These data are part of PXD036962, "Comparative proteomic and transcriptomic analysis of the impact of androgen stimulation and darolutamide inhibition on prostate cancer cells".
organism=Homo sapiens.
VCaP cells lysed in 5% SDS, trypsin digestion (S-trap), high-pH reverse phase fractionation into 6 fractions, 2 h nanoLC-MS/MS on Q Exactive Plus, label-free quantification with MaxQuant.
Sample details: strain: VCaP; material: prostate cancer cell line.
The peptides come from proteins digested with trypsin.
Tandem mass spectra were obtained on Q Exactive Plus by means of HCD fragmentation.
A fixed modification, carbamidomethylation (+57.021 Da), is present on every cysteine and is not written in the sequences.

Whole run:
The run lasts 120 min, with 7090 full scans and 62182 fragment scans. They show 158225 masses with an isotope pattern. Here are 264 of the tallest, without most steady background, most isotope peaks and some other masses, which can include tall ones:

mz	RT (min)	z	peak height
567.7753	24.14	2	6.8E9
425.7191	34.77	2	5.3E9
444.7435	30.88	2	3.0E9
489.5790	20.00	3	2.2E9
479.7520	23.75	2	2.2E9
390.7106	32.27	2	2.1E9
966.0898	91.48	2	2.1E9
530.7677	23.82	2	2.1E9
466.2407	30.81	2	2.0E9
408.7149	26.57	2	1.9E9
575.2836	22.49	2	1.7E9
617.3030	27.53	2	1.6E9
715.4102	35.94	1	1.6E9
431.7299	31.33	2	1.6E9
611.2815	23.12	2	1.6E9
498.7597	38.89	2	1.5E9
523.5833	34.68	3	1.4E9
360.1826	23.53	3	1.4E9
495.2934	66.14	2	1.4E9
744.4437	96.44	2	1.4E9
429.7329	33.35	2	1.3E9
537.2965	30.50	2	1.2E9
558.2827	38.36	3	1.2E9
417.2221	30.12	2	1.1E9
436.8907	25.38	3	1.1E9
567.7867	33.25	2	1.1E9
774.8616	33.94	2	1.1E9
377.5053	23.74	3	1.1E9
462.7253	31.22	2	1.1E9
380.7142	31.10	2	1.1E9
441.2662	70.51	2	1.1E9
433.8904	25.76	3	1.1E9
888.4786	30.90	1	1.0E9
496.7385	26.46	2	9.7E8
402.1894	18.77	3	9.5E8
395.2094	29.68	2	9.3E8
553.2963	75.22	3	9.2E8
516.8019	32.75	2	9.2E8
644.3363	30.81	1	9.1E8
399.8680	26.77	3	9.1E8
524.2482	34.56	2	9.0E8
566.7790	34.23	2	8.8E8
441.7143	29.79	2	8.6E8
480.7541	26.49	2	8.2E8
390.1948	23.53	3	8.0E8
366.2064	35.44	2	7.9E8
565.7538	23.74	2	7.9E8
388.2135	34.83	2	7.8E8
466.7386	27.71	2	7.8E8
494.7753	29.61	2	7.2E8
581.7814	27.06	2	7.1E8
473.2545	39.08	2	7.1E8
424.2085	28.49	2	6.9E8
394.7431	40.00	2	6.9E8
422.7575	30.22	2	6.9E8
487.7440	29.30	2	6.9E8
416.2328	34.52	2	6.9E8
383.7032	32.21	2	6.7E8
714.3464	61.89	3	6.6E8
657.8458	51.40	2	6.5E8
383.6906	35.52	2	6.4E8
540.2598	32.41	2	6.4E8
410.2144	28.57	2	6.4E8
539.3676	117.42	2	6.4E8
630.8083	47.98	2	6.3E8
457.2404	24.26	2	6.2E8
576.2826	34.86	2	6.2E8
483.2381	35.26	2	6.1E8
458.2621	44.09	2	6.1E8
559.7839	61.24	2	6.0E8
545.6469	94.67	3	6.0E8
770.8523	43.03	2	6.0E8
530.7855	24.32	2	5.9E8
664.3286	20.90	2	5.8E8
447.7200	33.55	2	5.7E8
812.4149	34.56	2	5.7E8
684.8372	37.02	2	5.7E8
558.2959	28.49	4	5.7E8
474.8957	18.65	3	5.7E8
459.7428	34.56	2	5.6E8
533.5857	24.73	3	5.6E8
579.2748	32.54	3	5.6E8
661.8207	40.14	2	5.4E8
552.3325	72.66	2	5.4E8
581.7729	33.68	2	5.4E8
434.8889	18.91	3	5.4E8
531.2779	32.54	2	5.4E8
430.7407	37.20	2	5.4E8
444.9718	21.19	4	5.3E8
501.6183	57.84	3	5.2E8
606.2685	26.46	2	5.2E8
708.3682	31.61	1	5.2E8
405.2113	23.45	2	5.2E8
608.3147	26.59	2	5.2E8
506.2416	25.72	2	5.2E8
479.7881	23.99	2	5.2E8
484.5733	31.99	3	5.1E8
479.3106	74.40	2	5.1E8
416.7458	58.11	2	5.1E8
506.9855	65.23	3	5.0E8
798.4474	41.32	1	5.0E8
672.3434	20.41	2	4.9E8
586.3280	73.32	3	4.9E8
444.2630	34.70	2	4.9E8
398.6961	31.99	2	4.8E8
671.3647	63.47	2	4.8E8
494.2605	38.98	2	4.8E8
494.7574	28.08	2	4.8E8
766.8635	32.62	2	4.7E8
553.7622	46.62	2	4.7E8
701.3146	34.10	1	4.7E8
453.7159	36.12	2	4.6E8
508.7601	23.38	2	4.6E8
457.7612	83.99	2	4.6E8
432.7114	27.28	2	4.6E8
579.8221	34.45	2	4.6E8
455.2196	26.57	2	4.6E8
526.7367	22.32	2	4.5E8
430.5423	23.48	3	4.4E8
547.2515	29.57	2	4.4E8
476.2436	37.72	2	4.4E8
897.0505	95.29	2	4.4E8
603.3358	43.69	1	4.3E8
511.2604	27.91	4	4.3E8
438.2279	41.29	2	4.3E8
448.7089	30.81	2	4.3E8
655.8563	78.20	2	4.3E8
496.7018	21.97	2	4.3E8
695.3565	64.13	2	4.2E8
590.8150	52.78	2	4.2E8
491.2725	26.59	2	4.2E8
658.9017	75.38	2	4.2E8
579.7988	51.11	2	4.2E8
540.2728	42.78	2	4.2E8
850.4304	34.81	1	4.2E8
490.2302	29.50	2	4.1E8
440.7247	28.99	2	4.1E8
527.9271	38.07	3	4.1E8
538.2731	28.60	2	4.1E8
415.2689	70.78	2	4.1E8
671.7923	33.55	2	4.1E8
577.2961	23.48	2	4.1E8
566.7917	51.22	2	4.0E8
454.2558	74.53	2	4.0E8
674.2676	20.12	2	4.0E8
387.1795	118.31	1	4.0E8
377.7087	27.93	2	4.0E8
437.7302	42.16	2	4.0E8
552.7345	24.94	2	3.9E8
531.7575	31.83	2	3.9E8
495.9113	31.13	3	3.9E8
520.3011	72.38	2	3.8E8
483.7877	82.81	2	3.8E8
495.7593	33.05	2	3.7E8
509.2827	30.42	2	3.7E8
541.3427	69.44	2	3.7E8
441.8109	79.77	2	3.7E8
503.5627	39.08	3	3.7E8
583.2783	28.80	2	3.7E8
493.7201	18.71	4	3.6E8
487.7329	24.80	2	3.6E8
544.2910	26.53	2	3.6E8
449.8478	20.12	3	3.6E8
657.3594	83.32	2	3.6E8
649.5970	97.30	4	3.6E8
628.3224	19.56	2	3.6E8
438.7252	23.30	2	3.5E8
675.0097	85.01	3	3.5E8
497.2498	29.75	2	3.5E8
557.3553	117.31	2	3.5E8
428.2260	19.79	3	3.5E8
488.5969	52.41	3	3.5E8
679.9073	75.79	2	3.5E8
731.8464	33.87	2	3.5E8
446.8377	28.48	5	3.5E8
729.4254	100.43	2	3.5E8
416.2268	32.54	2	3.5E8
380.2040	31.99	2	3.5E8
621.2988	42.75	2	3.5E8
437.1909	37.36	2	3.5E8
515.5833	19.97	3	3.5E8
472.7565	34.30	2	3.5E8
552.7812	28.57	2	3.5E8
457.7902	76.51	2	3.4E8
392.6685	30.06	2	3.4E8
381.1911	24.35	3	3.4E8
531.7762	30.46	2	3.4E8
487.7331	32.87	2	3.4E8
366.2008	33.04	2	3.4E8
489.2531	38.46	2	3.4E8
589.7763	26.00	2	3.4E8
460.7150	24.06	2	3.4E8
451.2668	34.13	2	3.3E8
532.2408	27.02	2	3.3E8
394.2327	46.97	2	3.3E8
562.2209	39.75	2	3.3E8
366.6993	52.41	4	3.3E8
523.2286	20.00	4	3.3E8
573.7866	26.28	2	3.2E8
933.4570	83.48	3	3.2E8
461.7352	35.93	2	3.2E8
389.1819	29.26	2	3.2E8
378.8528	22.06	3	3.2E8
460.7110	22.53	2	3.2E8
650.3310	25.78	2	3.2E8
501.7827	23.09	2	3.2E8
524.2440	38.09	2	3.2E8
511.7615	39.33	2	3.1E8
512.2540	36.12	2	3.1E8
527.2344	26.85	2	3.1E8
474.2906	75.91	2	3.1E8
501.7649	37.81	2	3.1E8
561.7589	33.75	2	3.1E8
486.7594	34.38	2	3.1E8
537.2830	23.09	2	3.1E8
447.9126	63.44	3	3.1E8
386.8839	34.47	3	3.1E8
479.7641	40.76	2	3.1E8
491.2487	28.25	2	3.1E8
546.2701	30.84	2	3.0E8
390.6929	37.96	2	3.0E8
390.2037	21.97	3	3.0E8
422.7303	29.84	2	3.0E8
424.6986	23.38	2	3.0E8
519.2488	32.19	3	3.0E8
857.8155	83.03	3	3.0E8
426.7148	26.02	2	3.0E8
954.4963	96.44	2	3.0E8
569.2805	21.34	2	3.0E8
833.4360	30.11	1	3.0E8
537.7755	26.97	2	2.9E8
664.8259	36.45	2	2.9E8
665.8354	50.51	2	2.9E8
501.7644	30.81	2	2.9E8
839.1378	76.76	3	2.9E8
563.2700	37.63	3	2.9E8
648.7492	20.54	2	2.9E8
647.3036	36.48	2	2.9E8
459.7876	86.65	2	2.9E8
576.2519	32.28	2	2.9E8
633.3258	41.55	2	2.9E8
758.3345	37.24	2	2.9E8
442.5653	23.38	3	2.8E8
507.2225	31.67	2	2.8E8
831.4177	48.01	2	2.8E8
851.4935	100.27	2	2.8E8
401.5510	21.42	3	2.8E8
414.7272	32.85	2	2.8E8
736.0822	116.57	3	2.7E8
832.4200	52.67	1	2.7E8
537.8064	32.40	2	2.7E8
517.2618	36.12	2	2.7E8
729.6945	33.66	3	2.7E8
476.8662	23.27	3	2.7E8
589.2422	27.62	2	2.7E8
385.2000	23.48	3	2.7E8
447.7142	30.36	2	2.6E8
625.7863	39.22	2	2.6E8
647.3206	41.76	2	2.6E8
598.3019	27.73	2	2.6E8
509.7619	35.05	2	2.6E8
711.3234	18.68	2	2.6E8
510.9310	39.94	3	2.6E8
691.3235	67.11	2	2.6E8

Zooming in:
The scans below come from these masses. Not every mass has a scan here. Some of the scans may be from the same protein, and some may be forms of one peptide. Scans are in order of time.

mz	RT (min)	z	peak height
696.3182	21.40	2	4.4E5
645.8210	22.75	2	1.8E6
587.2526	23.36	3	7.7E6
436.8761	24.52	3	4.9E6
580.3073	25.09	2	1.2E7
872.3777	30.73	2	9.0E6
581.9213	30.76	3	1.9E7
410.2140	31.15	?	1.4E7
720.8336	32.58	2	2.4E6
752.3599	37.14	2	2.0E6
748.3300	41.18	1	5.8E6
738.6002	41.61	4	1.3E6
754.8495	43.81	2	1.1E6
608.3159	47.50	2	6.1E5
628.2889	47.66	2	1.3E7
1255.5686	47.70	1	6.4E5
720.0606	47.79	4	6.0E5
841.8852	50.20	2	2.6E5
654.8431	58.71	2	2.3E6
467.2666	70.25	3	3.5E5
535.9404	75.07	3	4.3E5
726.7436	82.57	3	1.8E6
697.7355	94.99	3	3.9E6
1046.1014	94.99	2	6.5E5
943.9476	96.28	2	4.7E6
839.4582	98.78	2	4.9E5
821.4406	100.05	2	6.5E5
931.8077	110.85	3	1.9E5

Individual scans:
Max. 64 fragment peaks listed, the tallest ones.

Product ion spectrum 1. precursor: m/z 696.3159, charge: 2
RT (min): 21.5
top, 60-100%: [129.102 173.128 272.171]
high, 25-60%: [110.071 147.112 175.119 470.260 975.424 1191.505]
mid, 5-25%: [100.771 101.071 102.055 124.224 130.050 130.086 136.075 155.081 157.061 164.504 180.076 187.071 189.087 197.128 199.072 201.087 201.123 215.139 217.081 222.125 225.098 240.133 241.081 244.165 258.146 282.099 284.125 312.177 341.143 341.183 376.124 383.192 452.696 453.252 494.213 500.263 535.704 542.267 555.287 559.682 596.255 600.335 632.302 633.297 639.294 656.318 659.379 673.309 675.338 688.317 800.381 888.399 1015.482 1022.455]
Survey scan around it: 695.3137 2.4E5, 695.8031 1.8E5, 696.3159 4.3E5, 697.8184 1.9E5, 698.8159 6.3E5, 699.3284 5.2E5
Explained peaks: {"175.12": "y1 +R", "312.18": "y2 +H", "542.27": "y4 +TE", "673.31": "y5 +M", "888.40": "y7 +SQ", "975.42": "y8 +S", "1191.51": "y10 +SE", "596.26": "y10^2", "201.12": "b2 +TV", "173.13": "a2", "101.07": "Q immonium", "102.06": "E immonium", "110.07": "H immonium"}
Peptide matches:
1) TVSESSQMTEHR | 99%

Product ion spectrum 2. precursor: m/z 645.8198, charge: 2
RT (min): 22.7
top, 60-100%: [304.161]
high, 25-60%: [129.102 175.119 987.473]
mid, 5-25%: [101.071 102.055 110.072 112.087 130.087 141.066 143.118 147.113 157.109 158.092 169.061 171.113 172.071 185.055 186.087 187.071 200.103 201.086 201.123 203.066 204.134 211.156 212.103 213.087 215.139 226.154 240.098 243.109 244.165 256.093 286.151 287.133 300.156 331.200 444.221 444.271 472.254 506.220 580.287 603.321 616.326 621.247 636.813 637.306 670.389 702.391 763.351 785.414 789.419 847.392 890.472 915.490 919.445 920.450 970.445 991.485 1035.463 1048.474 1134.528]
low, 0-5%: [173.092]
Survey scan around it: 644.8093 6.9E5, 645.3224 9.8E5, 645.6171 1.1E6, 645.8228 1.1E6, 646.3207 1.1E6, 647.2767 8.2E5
Explained peaks: {"175.12": "y1 +R", "304.16": "y2 +E", "506.22": "y4 +SD", "621.25": "y5 +D", "1035.46": "y9", "1134.53": "y10 +V", "670.39": "b6", "785.41": "b7 +D", "987.47": "b9 +SD", "157.11": "y1-18", "158.09": "y1-17", "286.15": "y2-18", "287.13": "y2-17", "970.45": "b9-17", "636.81": "parent-18^2", "637.31": "parent-17^2", "185.06": "DS-18 internal", "201.12": "VT internal", "203.07": "DS internal", "102.06": "E immonium", "112.09": "R-17 immonium"}
Peptide matches:
1) RVVVTDDSDER | 99%

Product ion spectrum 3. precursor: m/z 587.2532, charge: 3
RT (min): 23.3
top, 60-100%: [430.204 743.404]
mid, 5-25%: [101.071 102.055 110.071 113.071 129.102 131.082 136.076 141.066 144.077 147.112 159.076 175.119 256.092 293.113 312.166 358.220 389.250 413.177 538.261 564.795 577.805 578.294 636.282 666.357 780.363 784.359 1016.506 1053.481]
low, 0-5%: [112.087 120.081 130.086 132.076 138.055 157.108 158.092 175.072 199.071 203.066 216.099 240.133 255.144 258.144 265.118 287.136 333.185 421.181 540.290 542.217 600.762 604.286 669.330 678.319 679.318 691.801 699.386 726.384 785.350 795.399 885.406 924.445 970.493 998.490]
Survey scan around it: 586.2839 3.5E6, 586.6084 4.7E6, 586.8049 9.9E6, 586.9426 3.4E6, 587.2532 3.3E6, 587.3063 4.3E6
Explained peaks: {"255.14": "y2 +HV", "312.17": "y3 +G", "538.26": "y5 +PE", "666.36": "y6 +K", "795.40": "y7 +E", "924.45": "y8 +E", "1053.48": "y9 +E", "600.76": "y10^2 +M[+15.9949]", "636.28": "y11^2 +A", "159.08": "b2 +GT", "604.29": "y11-64^2", "691.80": "y12-17^2", "141.07": "b2-18", "256.09": "b3-18", "542.22": "b6-18", "131.08": "a2", "287.14": "SQA internal", "421.18": "PEGH internal", "101.07": "Q immonium", "102.06": "E immonium", "110.07": "H immonium"}
Peptide matches:
1) GTDSQAM[+15.9949]EEEKPEGHV | 99%

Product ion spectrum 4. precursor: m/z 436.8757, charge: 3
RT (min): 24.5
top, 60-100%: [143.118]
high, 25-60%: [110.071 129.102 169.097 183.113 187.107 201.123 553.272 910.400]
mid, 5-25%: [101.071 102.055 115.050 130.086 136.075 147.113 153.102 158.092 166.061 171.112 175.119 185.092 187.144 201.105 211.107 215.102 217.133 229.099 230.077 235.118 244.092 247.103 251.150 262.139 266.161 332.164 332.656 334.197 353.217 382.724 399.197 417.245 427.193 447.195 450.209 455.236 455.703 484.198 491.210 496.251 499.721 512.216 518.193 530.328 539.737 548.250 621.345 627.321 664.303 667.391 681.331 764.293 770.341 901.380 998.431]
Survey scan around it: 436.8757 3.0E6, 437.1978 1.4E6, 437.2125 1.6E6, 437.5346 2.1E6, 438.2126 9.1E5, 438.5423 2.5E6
Explained peaks: {"147.11": "y1 +K", "262.14": "y2 +D", "399.20": "y3 +H", "496.25": "y4 +P", "553.27": "y5 +G", "681.33": "y6 +Q", "427.19": "y8^2 +GD", "910.40": "y9 +G", "455.70": "y9^2", "129.10": "y1-18", "130.09": "y1-17", "664.30": "y6-17", "332.16": "y6-18^2", "332.66": "y6-17^2", "211.11": "b2-18", "102.06": "a1", "201.12": "a2", "230.08": "GGD internal", "101.07": "Q immonium", "110.07": "H immonium"}
Peptide matches:
1) EVGIGGDQGPHDK | 90%

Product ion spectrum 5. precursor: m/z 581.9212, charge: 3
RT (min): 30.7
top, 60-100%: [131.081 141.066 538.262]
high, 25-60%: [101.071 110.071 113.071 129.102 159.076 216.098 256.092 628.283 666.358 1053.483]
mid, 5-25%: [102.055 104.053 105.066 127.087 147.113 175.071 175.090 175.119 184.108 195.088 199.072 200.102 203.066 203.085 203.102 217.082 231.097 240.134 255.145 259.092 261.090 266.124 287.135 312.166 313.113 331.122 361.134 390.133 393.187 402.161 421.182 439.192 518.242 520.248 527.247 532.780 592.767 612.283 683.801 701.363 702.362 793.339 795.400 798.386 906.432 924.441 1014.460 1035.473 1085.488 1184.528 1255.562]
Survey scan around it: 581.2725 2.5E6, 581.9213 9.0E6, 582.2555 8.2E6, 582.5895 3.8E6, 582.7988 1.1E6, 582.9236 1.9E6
Compared with scan 3, the neutral mass is about 16.00 Da lighter. Shared peaks include that scan's b2, y2, y3, y5, y6, y7, y8 and y9. Shifted by that mass, divided by the ion's charge: that scan's y10^2 to 592.77, y11^2 to 628.28.
Explained peaks: {"255.15": "y2 +HV", "312.17": "y3 +G", "538.26": "y5 +PE", "666.36": "y6 +K", "795.40": "y7 +E", "924.44": "y8 +E", "1053.48": "y9 +E", "527.25": "y9^2", "1184.53": "y10 +M", "592.77": "y10^2", "1255.56": "y11 +A", "628.28": "y11^2", "793.34": "y14^2 +DSQ", "159.08": "b2 +GT", "361.13": "b4 +DS", "520.25": "y5-18", "906.43": "y8-18", "1035.47": "y9-18", "518.24": "y9-18^2", "683.80": "y12-17^2", "141.07": "b2-18", "256.09": "b3-18", "131.08": "a2", "175.07": "DS-28 internal", "175.09": "AM-28 internal", "195.09": "GH internal", "199.07": "TD-18 internal", "200.10": "QA internal", "203.07": "DS internal", "203.09": "AM internal", "216.10": "SQ internal", "217.08": "TD internal", "231.10": "EE-28 internal", "259.09": "EE internal", "261.09": "ME internal", "287.14": "SQA internal", "313.11": "DSQ-18 internal", "331.12": "DSQ internal", "390.13": "MEE internal", "402.16": "DSQA internal", "421.18": "PEGH internal", "101.07": "Q immonium", "102.06": "E immonium", "104.05": "M immonium", "110.07": "H immonium"}
Peptide matches:
1) GTDSQAMEEEKPEGHV | 99%

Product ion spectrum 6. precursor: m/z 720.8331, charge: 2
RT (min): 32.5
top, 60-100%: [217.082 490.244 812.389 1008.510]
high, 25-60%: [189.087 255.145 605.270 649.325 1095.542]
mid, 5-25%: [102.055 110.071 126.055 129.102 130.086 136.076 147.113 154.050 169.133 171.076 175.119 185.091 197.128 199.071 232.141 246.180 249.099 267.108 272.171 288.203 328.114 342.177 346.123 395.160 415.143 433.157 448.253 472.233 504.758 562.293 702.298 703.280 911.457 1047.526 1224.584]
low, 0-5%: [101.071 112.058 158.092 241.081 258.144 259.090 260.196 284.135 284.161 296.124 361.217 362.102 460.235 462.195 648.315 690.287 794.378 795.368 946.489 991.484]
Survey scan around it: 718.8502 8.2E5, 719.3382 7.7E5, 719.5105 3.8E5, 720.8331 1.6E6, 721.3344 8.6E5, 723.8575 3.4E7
Explained peaks: {"175.12": "y1 +R", "361.22": "y3 +SV", "448.25": "y4 +S", "562.29": "y5 +N", "649.33": "y6 +S", "812.39": "y7 +Y", "911.46": "y8 +V", "1008.51": "y9 +P", "504.76": "y9^2", "1095.54": "y10 +S", "1224.58": "y11 +E", "217.08": "b2 +SE", "346.12": "b3 +E", "433.16": "b4 +S", "158.09": "y1-17", "794.38": "y7-18", "795.37": "y7-17", "991.48": "y9-17", "199.07": "b2-18", "328.11": "b3-18", "415.14": "b4-18", "189.09": "a2", "169.13": "PV-28 internal", "185.09": "SP internal", "197.13": "PV internal", "241.08": "EE-18 internal", "259.09": "EE internal", "284.16": "SPV internal", "102.06": "E immonium", "136.08": "Y immonium"}
Peptide matches:
1) SEESPVYSNSSVR | 99%

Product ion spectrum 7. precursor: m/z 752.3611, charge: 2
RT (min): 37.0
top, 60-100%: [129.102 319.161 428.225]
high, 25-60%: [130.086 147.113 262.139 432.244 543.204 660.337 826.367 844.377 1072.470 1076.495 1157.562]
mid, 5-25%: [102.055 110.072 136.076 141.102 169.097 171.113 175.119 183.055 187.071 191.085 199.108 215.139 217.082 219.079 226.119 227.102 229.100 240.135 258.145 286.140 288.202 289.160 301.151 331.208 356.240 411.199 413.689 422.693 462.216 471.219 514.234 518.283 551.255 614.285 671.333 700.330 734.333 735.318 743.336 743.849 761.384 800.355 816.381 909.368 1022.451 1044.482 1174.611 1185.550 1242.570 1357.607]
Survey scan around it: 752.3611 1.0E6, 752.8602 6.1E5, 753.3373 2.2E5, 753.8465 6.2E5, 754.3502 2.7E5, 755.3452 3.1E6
Explained peaks: {"147.11": "y1 +K", "262.14": "y2 +D", "319.16": "y3 +G", "432.24": "y4 +I", "660.34": "y6 +PM", "761.38": "y7 +T", "1076.50": "y10 +GEE", "428.23": "b4", "614.29": "b6 +GE", "743.34": "b7 +E", "844.38": "b8 +T", "422.69": "b8^2", "471.22": "b9^2 +P", "1072.47": "b10 +M", "1185.55": "b11 +I", "1242.57": "b12 +G", "1357.61": "b13 +D", "129.10": "y1-18", "130.09": "y1-17", "301.15": "y3-18", "411.20": "b4-17", "826.37": "b8-18", "413.69": "b8-18^2", "462.22": "b9-18^2", "816.38": "a8", "1044.48": "a10", "1157.56": "a11", "743.85": "parent-17^2", "171.11": "IG internal", "187.07": "GE internal", "199.11": "TP internal", "229.10": "PM internal", "286.14": "IGD internal", "514.23": "PMIGD internal", "102.06": "E immonium"}
Peptide matches:
1) RVGN[+0.9840]GEETPMIGDK | 98%

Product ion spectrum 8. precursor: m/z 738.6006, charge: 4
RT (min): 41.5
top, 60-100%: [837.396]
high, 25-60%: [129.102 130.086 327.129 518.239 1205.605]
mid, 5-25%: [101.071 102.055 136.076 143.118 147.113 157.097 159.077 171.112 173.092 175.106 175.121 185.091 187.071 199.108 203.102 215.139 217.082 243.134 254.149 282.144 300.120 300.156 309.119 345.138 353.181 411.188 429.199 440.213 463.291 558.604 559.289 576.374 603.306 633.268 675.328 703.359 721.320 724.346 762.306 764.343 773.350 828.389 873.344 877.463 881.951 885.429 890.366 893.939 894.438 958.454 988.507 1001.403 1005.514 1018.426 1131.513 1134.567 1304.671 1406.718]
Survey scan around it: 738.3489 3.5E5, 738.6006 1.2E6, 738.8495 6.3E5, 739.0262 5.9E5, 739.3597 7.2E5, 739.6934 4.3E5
Explained peaks: {"147.11": "y1 +K", "463.29": "y4 +TSK", "576.37": "y5 +I", "877.46": "y8 +GED", "1005.51": "y9 +Q", "1134.57": "y10 +E", "1205.61": "y11 +A", "603.31": "y11^2", "1304.67": "y12 +V", "703.36": "y13^2 +T", "203.10": "b2 +TT", "773.35": "b15^2", "129.10": "y1-18", "130.09": "y1-17", "988.51": "y9-17", "185.09": "b2-18", "300.12": "b3-18", "764.34": "b15-18^2", "175.11": "a2", "282.14": "VAE-18 internal", "300.16": "VAE internal", "101.07": "Q immonium", "102.06": "E immonium"}
Peptide matches:
1) TTDEGAKNNEESPTATVAEQGEDITSKK selected as M+1 | 85%
2) none of these | 15%

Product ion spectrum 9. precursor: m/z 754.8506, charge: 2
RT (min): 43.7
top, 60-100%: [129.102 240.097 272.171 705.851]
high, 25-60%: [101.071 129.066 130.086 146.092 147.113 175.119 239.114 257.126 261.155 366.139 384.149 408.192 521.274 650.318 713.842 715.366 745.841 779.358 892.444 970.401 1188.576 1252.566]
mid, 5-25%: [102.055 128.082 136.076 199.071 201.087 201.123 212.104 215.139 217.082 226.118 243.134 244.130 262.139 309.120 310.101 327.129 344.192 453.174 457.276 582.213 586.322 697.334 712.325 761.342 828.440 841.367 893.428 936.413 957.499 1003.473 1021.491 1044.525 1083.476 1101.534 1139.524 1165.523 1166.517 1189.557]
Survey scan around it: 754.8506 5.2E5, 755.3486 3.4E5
Explained peaks: {"147.11": "y1 +K", "261.16": "y2 +N", "408.19": "y3 +M[+15.9949]", "521.27": "y4 +L", "650.32": "y5 +E", "779.36": "y6 +E", "892.44": "y7 +L", "1021.49": "y8 +E", "1165.52": "y10 +GS", "1252.57": "y11 +S", "257.13": "b2 +QQ", "129.10": "y1-18", "130.09": "y1-17", "244.13": "y2-17", "344.19": "y3-64", "457.28": "y4-64", "586.32": "y5-64", "715.37": "y6-64", "761.34": "y6-18", "828.44": "y7-64", "1003.47": "y8-18", "1044.53": "y9-64", "1188.58": "y11-64", "239.11": "b2-18", "240.10": "b2-17", "327.13": "b3-17", "384.15": "b4-17", "712.33": "b7-18", "841.37": "b8-18", "970.40": "b9-18", "1083.48": "b10-18", "101.07": "a1", "745.84": "parent-18^2", "199.07": "SE-18 internal", "215.14": "EL-28 internal", "217.08": "SE internal", "243.13": "EL internal", "102.06": "E immonium", "1166.52": "y10 iso1"}
Peptide matches:
1) QQSGSELEELM[+15.9949]NK | 99%

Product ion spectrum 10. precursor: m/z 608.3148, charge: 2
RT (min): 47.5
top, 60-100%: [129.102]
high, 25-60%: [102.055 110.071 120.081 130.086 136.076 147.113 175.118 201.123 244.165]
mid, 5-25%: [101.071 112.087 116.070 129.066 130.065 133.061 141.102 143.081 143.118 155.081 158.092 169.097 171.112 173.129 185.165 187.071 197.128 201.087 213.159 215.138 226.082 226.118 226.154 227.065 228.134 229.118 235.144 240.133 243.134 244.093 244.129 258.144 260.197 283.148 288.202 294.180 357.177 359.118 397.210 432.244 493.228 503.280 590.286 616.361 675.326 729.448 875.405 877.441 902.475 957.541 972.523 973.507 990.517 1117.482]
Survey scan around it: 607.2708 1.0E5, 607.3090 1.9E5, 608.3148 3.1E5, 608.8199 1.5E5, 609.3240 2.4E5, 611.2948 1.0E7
Explained peaks: {"147.11": "y1 +K", "432.24": "y4 +GVE", "503.28": "y5 +A", "616.36": "y6 +I", "729.45": "y7 +I", "972.52": "y9 +DQ", "244.09": "b2 +DQ", "359.12": "b3 +D", "129.10": "y1-18", "130.09": "y1-17", "258.14": "y2-18", "226.08": "b2-18", "227.07": "b2-17", "101.07": "Q immonium", "102.06": "E immonium"}
Peptide matches:
1) DQDQIIAGVEK | 99%

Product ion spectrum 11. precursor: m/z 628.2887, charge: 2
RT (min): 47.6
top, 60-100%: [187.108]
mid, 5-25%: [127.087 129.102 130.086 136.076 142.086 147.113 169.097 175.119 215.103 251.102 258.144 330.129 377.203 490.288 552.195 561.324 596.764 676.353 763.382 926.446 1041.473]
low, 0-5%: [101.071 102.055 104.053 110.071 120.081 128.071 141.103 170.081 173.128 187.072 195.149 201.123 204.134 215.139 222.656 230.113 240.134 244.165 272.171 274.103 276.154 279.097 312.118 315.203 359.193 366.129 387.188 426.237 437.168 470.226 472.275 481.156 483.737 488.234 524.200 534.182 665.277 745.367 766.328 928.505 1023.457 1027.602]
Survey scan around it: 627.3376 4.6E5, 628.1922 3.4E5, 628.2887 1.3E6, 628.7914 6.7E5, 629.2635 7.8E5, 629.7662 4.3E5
Explained peaks: {"147.11": "y1 +K", "276.15": "y2 +E", "377.20": "y3 +T", "490.29": "y4 +L", "561.32": "y5 +A", "676.35": "y6 +D", "763.38": "y7 +S", "926.45": "y8 +Y", "1041.47": "y9 +D", "215.10": "b2 +DV", "330.13": "b3 +D", "129.10": "y1-18", "130.09": "y1-17", "258.14": "y2-18", "359.19": "y3-18", "472.28": "y4-18", "745.37": "y7-18", "1023.46": "y9-18", "312.12": "b3-18", "187.11": "a2", "187.07": "DA internal", "215.14": "LT internal", "251.10": "YS internal", "274.10": "SDA internal", "279.10": "DY internal", "366.13": "DYS internal", "387.19": "SDAL internal", "437.17": "YSDA internal", "481.16": "DYSD internal", "102.06": "E immonium", "136.08": "Y immonium"}
Peptide matches:
1) DVDYSDALTEK | 99%

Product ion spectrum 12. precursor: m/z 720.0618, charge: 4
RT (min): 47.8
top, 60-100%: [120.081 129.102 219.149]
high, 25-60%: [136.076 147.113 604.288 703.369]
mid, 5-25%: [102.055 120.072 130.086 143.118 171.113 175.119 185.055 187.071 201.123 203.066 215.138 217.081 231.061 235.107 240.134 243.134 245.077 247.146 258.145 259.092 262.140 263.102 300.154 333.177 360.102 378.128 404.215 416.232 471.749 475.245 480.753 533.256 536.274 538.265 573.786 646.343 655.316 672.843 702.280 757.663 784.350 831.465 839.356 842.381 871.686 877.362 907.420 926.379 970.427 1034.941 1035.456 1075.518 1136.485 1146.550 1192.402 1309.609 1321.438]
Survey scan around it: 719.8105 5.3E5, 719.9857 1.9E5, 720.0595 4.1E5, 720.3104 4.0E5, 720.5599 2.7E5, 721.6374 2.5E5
Explained peaks: {"147.11": "y1 +K", "262.14": "y2 +D", "333.18": "y3 +A", "404.22": "y4 +A", "533.26": "y5 +E", "646.34": "y6 +L", "703.37": "y7 +G", "831.47": "y8 +K", "416.23": "y8^2", "480.75": "y9^2 +E", "1075.52": "y10 +D", "538.27": "y10^2", "1146.55": "y11 +A", "573.79": "y11^2", "1309.61": "y12 +Y", "655.32": "y12^2", "784.35": "y14^2 +EE", "970.43": "y17^2 +KED", "757.66": "y20^3 +SDE", "877.36": "y23^3 +DDE", "926.38": "y24^3 +F", "247.15": "b2 +VF", "129.10": "y1-18", "130.09": "y1-17", "471.75": "y9-18^2", "219.15": "a2", "143.12": "GL-28 internal", "171.11": "GL internal", "185.06": "SD-18 internal", "187.07": "AD internal", "203.07": "SD internal", "215.14": "LE-28 internal", "217.08": "ES internal", "231.06": "DD internal", "235.11": "YA internal", "240.13": "EK-18 internal", "243.13": "LE internal", "245.08": "DE internal", "258.15": "EK internal", "259.09": "EE internal", "263.10": "FD internal", "300.15": "GLE internal", "360.10": "DDE internal", "378.13": "FDD internal", "102.06": "E immonium", "120.08": "F immonium", "136.08": "Y immonium"}
Peptide matches:
1) VFDDESDEKEDEEYADEKGLEAADK selected as M+1 | 99%

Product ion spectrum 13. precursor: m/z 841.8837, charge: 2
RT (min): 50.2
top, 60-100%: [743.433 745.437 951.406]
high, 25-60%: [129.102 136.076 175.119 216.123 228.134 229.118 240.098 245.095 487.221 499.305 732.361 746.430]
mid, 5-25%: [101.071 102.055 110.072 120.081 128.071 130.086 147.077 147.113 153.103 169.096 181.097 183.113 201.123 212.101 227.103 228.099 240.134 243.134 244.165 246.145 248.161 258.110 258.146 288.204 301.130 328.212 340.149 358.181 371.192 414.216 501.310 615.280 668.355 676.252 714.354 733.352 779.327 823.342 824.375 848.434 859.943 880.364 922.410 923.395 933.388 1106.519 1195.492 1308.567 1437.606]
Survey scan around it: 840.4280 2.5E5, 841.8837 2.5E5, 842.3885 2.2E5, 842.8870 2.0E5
Explained peaks: {"246.15": "y2 +QV", "732.36": "y6", "258.15": "b2 +KE", "779.33": "b6", "880.36": "b7 +T", "951.41": "b8 +A", "1195.49": "b10 +PM[+15.9949]", "1308.57": "b11 +L", "1437.61": "b12 +E", "228.13": "y2-18", "229.12": "y2-17", "714.35": "y6-18", "240.13": "b2-18", "933.39": "b8-18", "358.18": "PM[+15.9949]L internal", "371.19": "LEQ internal", "487.22": "PM[+15.9949]LE internal", "615.28": "PM[+15.9949]LEQ internal", "101.07": "Q immonium", "102.06": "E immonium", "136.08": "Y immonium"}
Peptide matches:
1) KEDYNETAPM[+15.9949]LEQV | 99%

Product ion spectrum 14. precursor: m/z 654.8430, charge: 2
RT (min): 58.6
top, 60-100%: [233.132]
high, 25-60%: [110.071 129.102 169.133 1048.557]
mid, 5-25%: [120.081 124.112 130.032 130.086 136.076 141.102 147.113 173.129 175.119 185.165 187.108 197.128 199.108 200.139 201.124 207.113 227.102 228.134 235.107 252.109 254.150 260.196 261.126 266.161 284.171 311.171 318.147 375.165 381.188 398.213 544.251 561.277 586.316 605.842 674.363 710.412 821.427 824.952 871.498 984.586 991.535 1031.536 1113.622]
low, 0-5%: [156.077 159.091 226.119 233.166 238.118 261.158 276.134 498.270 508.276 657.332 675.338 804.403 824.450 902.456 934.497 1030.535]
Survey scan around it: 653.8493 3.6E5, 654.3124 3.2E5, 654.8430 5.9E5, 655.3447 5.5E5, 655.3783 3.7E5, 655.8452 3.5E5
Explained peaks: {"147.11": "y1 +K", "284.17": "y2 +H", "398.21": "y3 +N", "561.28": "y4 +Y", "674.36": "y5 +I", "821.43": "y6 +F", "991.54": "y8 +GL", "1048.56": "y9 +G", "261.13": "b2 +M[+15.9949]I", "318.15": "b3 +G", "375.17": "b4 +G", "129.10": "y1-18", "130.09": "y1-17", "266.16": "y2-18", "381.19": "y3-17", "544.25": "y4-17", "657.33": "y5-17", "804.40": "y6-17", "1031.54": "y9-17", "197.13": "b2-64", "254.15": "b3-64", "311.17": "b4-64", "233.13": "a2", "228.13": "IGG internal", "233.17": "LF-28 internal", "252.11": "NH internal", "261.16": "LF internal", "110.07": "H immonium", "120.08": "F immonium", "136.08": "Y immonium"}
Peptide matches:
1) M[+15.9949]IGGLFIYNHK | 99%

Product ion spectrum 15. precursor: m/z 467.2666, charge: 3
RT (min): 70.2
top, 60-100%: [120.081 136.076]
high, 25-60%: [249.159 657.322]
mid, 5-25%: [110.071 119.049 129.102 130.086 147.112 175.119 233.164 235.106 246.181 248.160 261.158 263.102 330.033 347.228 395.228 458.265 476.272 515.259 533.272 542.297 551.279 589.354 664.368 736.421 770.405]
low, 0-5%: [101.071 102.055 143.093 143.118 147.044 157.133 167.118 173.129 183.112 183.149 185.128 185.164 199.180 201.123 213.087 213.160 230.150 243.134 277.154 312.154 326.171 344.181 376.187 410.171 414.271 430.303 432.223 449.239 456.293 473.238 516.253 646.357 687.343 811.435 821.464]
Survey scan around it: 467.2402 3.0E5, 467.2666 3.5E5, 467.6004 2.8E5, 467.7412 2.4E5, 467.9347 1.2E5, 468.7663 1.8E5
Explained peaks: {"147.11": "y1 +K", "246.18": "y2 +V", "347.23": "y3 +T", "476.27": "y4 +E", "589.35": "y5 +L", "736.42": "y6 +F", "551.28": "b5", "664.37": "b6 +L", "811.44": "b7 +F", "129.10": "y1-18", "130.09": "y1-17", "458.27": "y4-18", "432.22": "b4-18", "533.27": "b5-18", "646.36": "b6-18", "326.17": "LET-18 internal", "344.18": "LET internal", "449.24": "FSTL internal", "102.06": "E immonium", "120.08": "F immonium"}
Peptide matches:
1) KSFSTLFLETVK | 99%

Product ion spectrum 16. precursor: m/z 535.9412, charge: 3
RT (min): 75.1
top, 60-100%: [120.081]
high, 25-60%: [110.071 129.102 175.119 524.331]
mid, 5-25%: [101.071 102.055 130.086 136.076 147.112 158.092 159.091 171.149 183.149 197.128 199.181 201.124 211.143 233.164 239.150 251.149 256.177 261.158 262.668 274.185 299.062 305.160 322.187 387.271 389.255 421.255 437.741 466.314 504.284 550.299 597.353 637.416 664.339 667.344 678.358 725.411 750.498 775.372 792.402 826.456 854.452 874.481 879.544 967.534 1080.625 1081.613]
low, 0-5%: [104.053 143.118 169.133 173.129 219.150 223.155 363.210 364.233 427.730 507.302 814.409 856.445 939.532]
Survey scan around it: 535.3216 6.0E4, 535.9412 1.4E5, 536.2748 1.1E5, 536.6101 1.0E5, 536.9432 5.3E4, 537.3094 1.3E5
Explained peaks: {"175.12": "y1 +R", "322.19": "y2 +F", "421.26": "y3 +V", "550.30": "y4 +E", "678.36": "y5 +Q", "792.40": "y6 +N", "389.26": "b3 +KLF", "504.28": "b4 +D", "667.34": "b5 +Y", "814.41": "b6 +F", "158.09": "y1-17", "305.16": "y2-17", "775.37": "y6-17", "101.07": "Q immonium", "102.06": "E immonium", "120.08": "F immonium", "136.08": "Y immonium"}
Peptide matches:
1) KLFDYFNQEVFR | 99%

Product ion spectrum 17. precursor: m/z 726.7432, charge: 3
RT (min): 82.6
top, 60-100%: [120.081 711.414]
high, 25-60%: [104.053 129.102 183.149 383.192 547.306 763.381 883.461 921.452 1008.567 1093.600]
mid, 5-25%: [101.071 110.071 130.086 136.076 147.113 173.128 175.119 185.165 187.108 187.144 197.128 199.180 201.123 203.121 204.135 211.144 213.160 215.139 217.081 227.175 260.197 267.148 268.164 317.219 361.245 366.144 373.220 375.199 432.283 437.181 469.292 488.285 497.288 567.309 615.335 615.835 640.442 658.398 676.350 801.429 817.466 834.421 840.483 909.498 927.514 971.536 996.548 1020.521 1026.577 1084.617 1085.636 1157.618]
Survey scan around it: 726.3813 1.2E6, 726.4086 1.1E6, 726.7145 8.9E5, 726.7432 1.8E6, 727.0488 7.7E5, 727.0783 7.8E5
Explained peaks: {"175.12": "y1 +R", "373.22": "y3 +PT", "711.41": "y6 +PLQ", "883.46": "y8 +GD", "996.55": "y9 +L", "1093.60": "y10 +P", "547.31": "y10^2", "801.43": "b7", "971.54": "b9 +LG", "1084.62": "b10 +I", "268.16": "GIP internal", "383.19": "PLGD internal", "101.07": "Q immonium", "104.05": "M immonium"}
Peptide matches:
1) KTNLMVNLGIPLGDPLQPTR selected as M+1 | 90%

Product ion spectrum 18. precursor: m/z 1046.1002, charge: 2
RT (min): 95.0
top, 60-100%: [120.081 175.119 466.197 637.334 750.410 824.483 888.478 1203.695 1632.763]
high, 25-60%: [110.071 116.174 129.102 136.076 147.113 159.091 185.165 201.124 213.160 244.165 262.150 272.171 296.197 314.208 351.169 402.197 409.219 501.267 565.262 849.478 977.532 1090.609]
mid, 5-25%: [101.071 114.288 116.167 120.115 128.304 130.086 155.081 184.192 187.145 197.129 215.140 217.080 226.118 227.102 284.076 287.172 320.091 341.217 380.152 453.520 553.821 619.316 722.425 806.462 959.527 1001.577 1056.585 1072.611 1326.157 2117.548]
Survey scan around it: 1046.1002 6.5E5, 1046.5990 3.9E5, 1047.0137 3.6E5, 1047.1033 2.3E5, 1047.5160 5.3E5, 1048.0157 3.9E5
Explained peaks: {"147.11": "y1 +K", "351.17": "y3 +GM[+15.9949]", "466.20": "y4 +N[+0.9840]", "565.26": "y5 +V", "888.48": "y8 +PIL", "1001.58": "y9 +I", "637.33": "b6", "750.41": "b7 +L", "849.48": "b8 +V", "977.53": "b9 +Q", "1090.61": "b10 +L", "1203.70": "b11 +I", "129.10": "y1-18", "130.09": "y1-17", "287.17": "y3-64", "402.20": "y4-64", "501.27": "y5-64", "824.48": "y8-64", "619.32": "b6-18", "959.53": "b9-18", "1072.61": "b10-18", "201.12": "a2", "314.21": "a3", "320.09": "N[+0.9840]GM[+15.9949] internal", "341.22": "LVQ internal", "409.22": "LASH internal", "101.07": "Q immonium", "110.07": "H immonium"}
Peptide matches:
1) EVLASHLVQLIPILVN[+0.9840]GM[+15.9949]K | 99%

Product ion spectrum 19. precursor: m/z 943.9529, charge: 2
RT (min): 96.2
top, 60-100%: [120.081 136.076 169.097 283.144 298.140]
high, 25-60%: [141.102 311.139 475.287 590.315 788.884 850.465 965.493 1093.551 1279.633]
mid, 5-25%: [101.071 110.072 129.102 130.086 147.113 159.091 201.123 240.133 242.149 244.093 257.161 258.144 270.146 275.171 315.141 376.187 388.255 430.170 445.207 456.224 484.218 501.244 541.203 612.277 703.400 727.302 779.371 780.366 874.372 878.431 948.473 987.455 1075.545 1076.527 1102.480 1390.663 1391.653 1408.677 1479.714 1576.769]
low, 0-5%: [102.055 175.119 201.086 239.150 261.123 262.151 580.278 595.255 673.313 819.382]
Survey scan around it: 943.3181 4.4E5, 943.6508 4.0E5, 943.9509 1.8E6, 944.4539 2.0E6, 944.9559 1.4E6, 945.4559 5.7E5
Explained peaks: {"147.11": "y1 +K", "275.17": "y2 +Q", "388.26": "y3 +L", "475.29": "y4 +S", "590.32": "y5 +D", "703.40": "y6 +L", "850.47": "y7 +F", "965.49": "y8 +D", "1093.55": "y9 +Q", "1279.63": "y10 +W", "1408.68": "y11 +E", "1479.71": "y12 +A", "1576.77": "y13 +P", "788.88": "y13^2", "311.14": "b2 +FY", "129.10": "y1-18", "130.09": "y1-17", "257.16": "y2-18", "258.14": "y2-17", "948.47": "y8-17", "1075.55": "y9-18", "1076.53": "y9-17", "1390.66": "y11-18", "1391.65": "y11-17", "780.37": "y13-17^2", "283.14": "a2", "141.10": "PA-28 internal", "169.10": "PA internal", "201.09": "AE internal", "201.12": "SL internal", "242.15": "LQ internal", "244.09": "QD internal", "261.12": "YP internal", "298.14": "PAE internal", "376.19": "DFL internal", "430.17": "WQD internal", "484.22": "PAEW internal", "612.28": "PAEWQ internal", "727.30": "PAEWQD internal", "101.07": "Q immonium", "102.06": "E immonium", "120.08": "F immonium", "136.08": "Y immonium", "159.09": "W immonium"}
Peptide matches:
1) FYPAEWQDFLDSLQK | 99%

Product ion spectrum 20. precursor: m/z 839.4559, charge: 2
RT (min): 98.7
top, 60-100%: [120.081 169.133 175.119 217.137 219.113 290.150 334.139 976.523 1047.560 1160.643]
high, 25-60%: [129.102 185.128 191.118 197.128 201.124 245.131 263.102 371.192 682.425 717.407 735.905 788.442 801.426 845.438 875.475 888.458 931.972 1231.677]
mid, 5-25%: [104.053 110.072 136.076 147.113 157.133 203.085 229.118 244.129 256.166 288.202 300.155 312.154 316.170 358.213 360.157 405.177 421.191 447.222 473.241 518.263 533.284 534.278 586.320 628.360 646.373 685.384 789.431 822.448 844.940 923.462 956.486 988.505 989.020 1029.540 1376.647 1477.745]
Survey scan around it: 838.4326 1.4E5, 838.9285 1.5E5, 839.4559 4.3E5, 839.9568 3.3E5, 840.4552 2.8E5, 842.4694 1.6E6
Explained peaks: {"175.12": "y1 +R", "288.20": "y2 +I", "533.28": "y4 +MN", "646.37": "y5 +L", "717.41": "y6 +A", "788.44": "y7 +A", "875.48": "y8 +S", "976.52": "y9 +T", "1047.56": "y10 +A", "1160.64": "y11 +L", "1231.68": "y12 +A", "263.10": "b2 +FD", "334.14": "b3 +A", "447.22": "b4 +L", "518.26": "b5 +A", "1029.54": "y10-18", "157.13": "AL-28 internal", "185.13": "AL internal", "217.14": "LM-28 internal", "245.13": "LM internal", "256.17": "ALA internal", "300.16": "DAL internal", "316.17": "ALM internal", "371.19": "DALA internal", "104.05": "M immonium", "120.08": "F immonium"}
Peptide matches:
1) FDALALATSAALMNIR | 99%

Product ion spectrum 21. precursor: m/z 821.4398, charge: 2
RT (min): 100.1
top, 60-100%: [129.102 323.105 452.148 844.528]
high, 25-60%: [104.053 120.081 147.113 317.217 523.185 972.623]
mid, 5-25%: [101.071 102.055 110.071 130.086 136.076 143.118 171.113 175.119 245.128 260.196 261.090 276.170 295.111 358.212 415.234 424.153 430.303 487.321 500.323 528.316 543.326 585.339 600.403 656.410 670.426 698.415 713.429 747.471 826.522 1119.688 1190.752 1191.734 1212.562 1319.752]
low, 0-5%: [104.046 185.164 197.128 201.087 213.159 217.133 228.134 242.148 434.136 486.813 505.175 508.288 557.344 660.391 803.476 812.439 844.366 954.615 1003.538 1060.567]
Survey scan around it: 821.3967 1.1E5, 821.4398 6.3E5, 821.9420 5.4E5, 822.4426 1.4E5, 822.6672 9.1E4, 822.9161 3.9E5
Explained peaks: {"147.11": "y1 +K", "260.20": "y2 +L", "317.22": "y3 +G", "430.30": "y4 +I", "487.32": "y5 +G", "600.40": "y6 +L", "747.47": "y7 +F", "844.53": "y8 +P", "972.62": "y9 +K", "486.81": "y9^2", "1119.69": "y10 +F", "1319.75": "y12 +EA", "660.39": "y12^2", "323.11": "b2 +[+27.9949]-YM", "452.15": "b3 +E", "523.19": "b4 +A", "1212.56": "b10", "129.10": "y1-18", "130.09": "y1-17", "434.14": "b3-18", "505.18": "b4-18", "295.11": "a2", "424.15": "a3", "812.44": "parent-18^2", "143.12": "LG-28 internal", "171.11": "LG internal", "201.09": "EA internal", "217.13": "PF-28 internal", "228.13": "GIG internal", "245.13": "PF internal", "261.09": "ME internal", "276.17": "FK internal", "358.21": "PFL internal", "415.23": "PFLG internal", "528.32": "PFLGI internal", "585.34": "PFLGIG internal", "102.06": "E immonium", "104.05": "M immonium", "120.08": "F immonium", "136.08": "Y immonium"}
Peptide matches:
1) [+27.9949]-YMEAFKPFLGIGLK | 90%

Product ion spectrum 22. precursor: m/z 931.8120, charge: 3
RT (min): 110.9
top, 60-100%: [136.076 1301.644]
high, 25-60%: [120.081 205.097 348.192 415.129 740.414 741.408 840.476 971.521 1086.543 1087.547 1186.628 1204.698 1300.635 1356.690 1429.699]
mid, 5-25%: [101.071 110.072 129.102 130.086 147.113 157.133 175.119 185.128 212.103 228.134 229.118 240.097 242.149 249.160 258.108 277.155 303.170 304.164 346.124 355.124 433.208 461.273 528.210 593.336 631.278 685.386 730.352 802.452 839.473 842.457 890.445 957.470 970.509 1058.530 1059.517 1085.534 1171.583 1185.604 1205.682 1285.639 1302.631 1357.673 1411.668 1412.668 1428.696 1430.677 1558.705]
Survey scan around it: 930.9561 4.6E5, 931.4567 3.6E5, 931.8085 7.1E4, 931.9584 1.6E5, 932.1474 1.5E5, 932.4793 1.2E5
Explained peaks: {"147.11": "y1 +K", "631.28": "y4 +W[+31.9898]EH", "730.35": "y5 +V", "957.47": "y7 +NL", "1058.53": "y8 +T", "1285.64": "y10 +NL", "1356.69": "y11 +A", "185.13": "b2 +LA", "348.19": "b3 +Y", "461.27": "b4 +L", "129.10": "y1-18", "130.09": "y1-17", "685.39": "b6-17", "157.13": "a2", "346.12": "TDE internal", "101.07": "Q immonium", "110.07": "H immonium", "136.08": "Y immonium"}
Peptide matches:
1) LAYLLQQTDEYVANLTNLVW[+31.9898]EHK | 40%
2) none of these | 60%

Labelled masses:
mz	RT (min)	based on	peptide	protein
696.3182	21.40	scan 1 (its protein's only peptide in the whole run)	TVSESSQMTEHR	ARHGAP11A (rests on one peptide)
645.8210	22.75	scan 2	RVVVTDDSDER	MYBBP1A
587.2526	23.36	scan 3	GTDSQAM[+15.9949]EEEKPEGHV	FKBP5
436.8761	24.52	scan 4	EVGIGGDQGPHDK	RFX5
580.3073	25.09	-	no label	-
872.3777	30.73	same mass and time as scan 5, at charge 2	GTDSQAMEEEKPEGHV	FKBP5
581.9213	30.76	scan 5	GTDSQAMEEEKPEGHV	FKBP5
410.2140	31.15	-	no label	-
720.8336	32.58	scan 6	SEESPVYSNSSVR	CENPC
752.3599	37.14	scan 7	RVGN[+0.9840]GEETPMIGDK	FKBP5
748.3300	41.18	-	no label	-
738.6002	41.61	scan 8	TTDEGAKNNEESPTATVAEQGEDITSKK selected as M+1	FKBP5
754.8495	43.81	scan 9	QQSGSELEELM[+15.9949]NK	EPS8L2
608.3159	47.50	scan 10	DQDQIIAGVEK	PHF20L1
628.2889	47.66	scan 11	DVDYSDALTEK	SMARCA2
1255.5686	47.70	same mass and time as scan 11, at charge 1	DVDYSDALTEK	SMARCA2
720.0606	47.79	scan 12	VFDDESDEKEDEEYADEKGLEAADK selected as M+1	HTATSF1
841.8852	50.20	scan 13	KEDYNETAPM[+15.9949]LEQV	a variant or close relative of PHF20L1
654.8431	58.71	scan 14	M[+15.9949]IGGLFIYNHK	AP2M1
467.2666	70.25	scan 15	KSFSTLFLETVK	CENPC
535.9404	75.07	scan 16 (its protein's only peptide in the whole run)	KLFDYFNQEVFR	INPP5A (rests on one peptide)
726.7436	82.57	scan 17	KTNLMVNLGIPLGDPLQPTR selected as M+1	CENPC
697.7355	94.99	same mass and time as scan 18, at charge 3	EVLASHLVQLIPILVN[+0.9840]GM[+15.9949]K	TNPO2
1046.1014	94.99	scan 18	EVLASHLVQLIPILVN[+0.9840]GM[+15.9949]K	TNPO2
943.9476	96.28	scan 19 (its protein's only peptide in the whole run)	FYPAEWQDFLDSLQK	NOP16 (rests on one peptide)
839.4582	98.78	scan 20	FDALALATSAALMNIR	GNE
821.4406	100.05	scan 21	[+27.9949]-YMEAFKPFLGIGLK	KPNB1
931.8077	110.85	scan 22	LAYLLQQTDEYVANLTNLVW[+31.9898]EHK (only a guess)	SMARCA2, if the peptide is right

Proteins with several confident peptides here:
- Scans 3, 5, 7 and 8: 3 peptides of Peptidyl-prolyl cis-trans isomerase FKBP5 (FKBP5, Q13451). These scans cover residues 2-29, 39-52 and 442-457 of its 457 residues.
- Scans 6, 15 and 17: 3 peptides of Centromere protein C (CENPC, Q03188). These scans cover residues 260-271, 535-547 and 807-826 of its 943 residues.
- Scans 10 and 13: 2 peptides of PHD finger protein 20-like protein 1 (PHF20L1, A8MW92) or of its close relatives.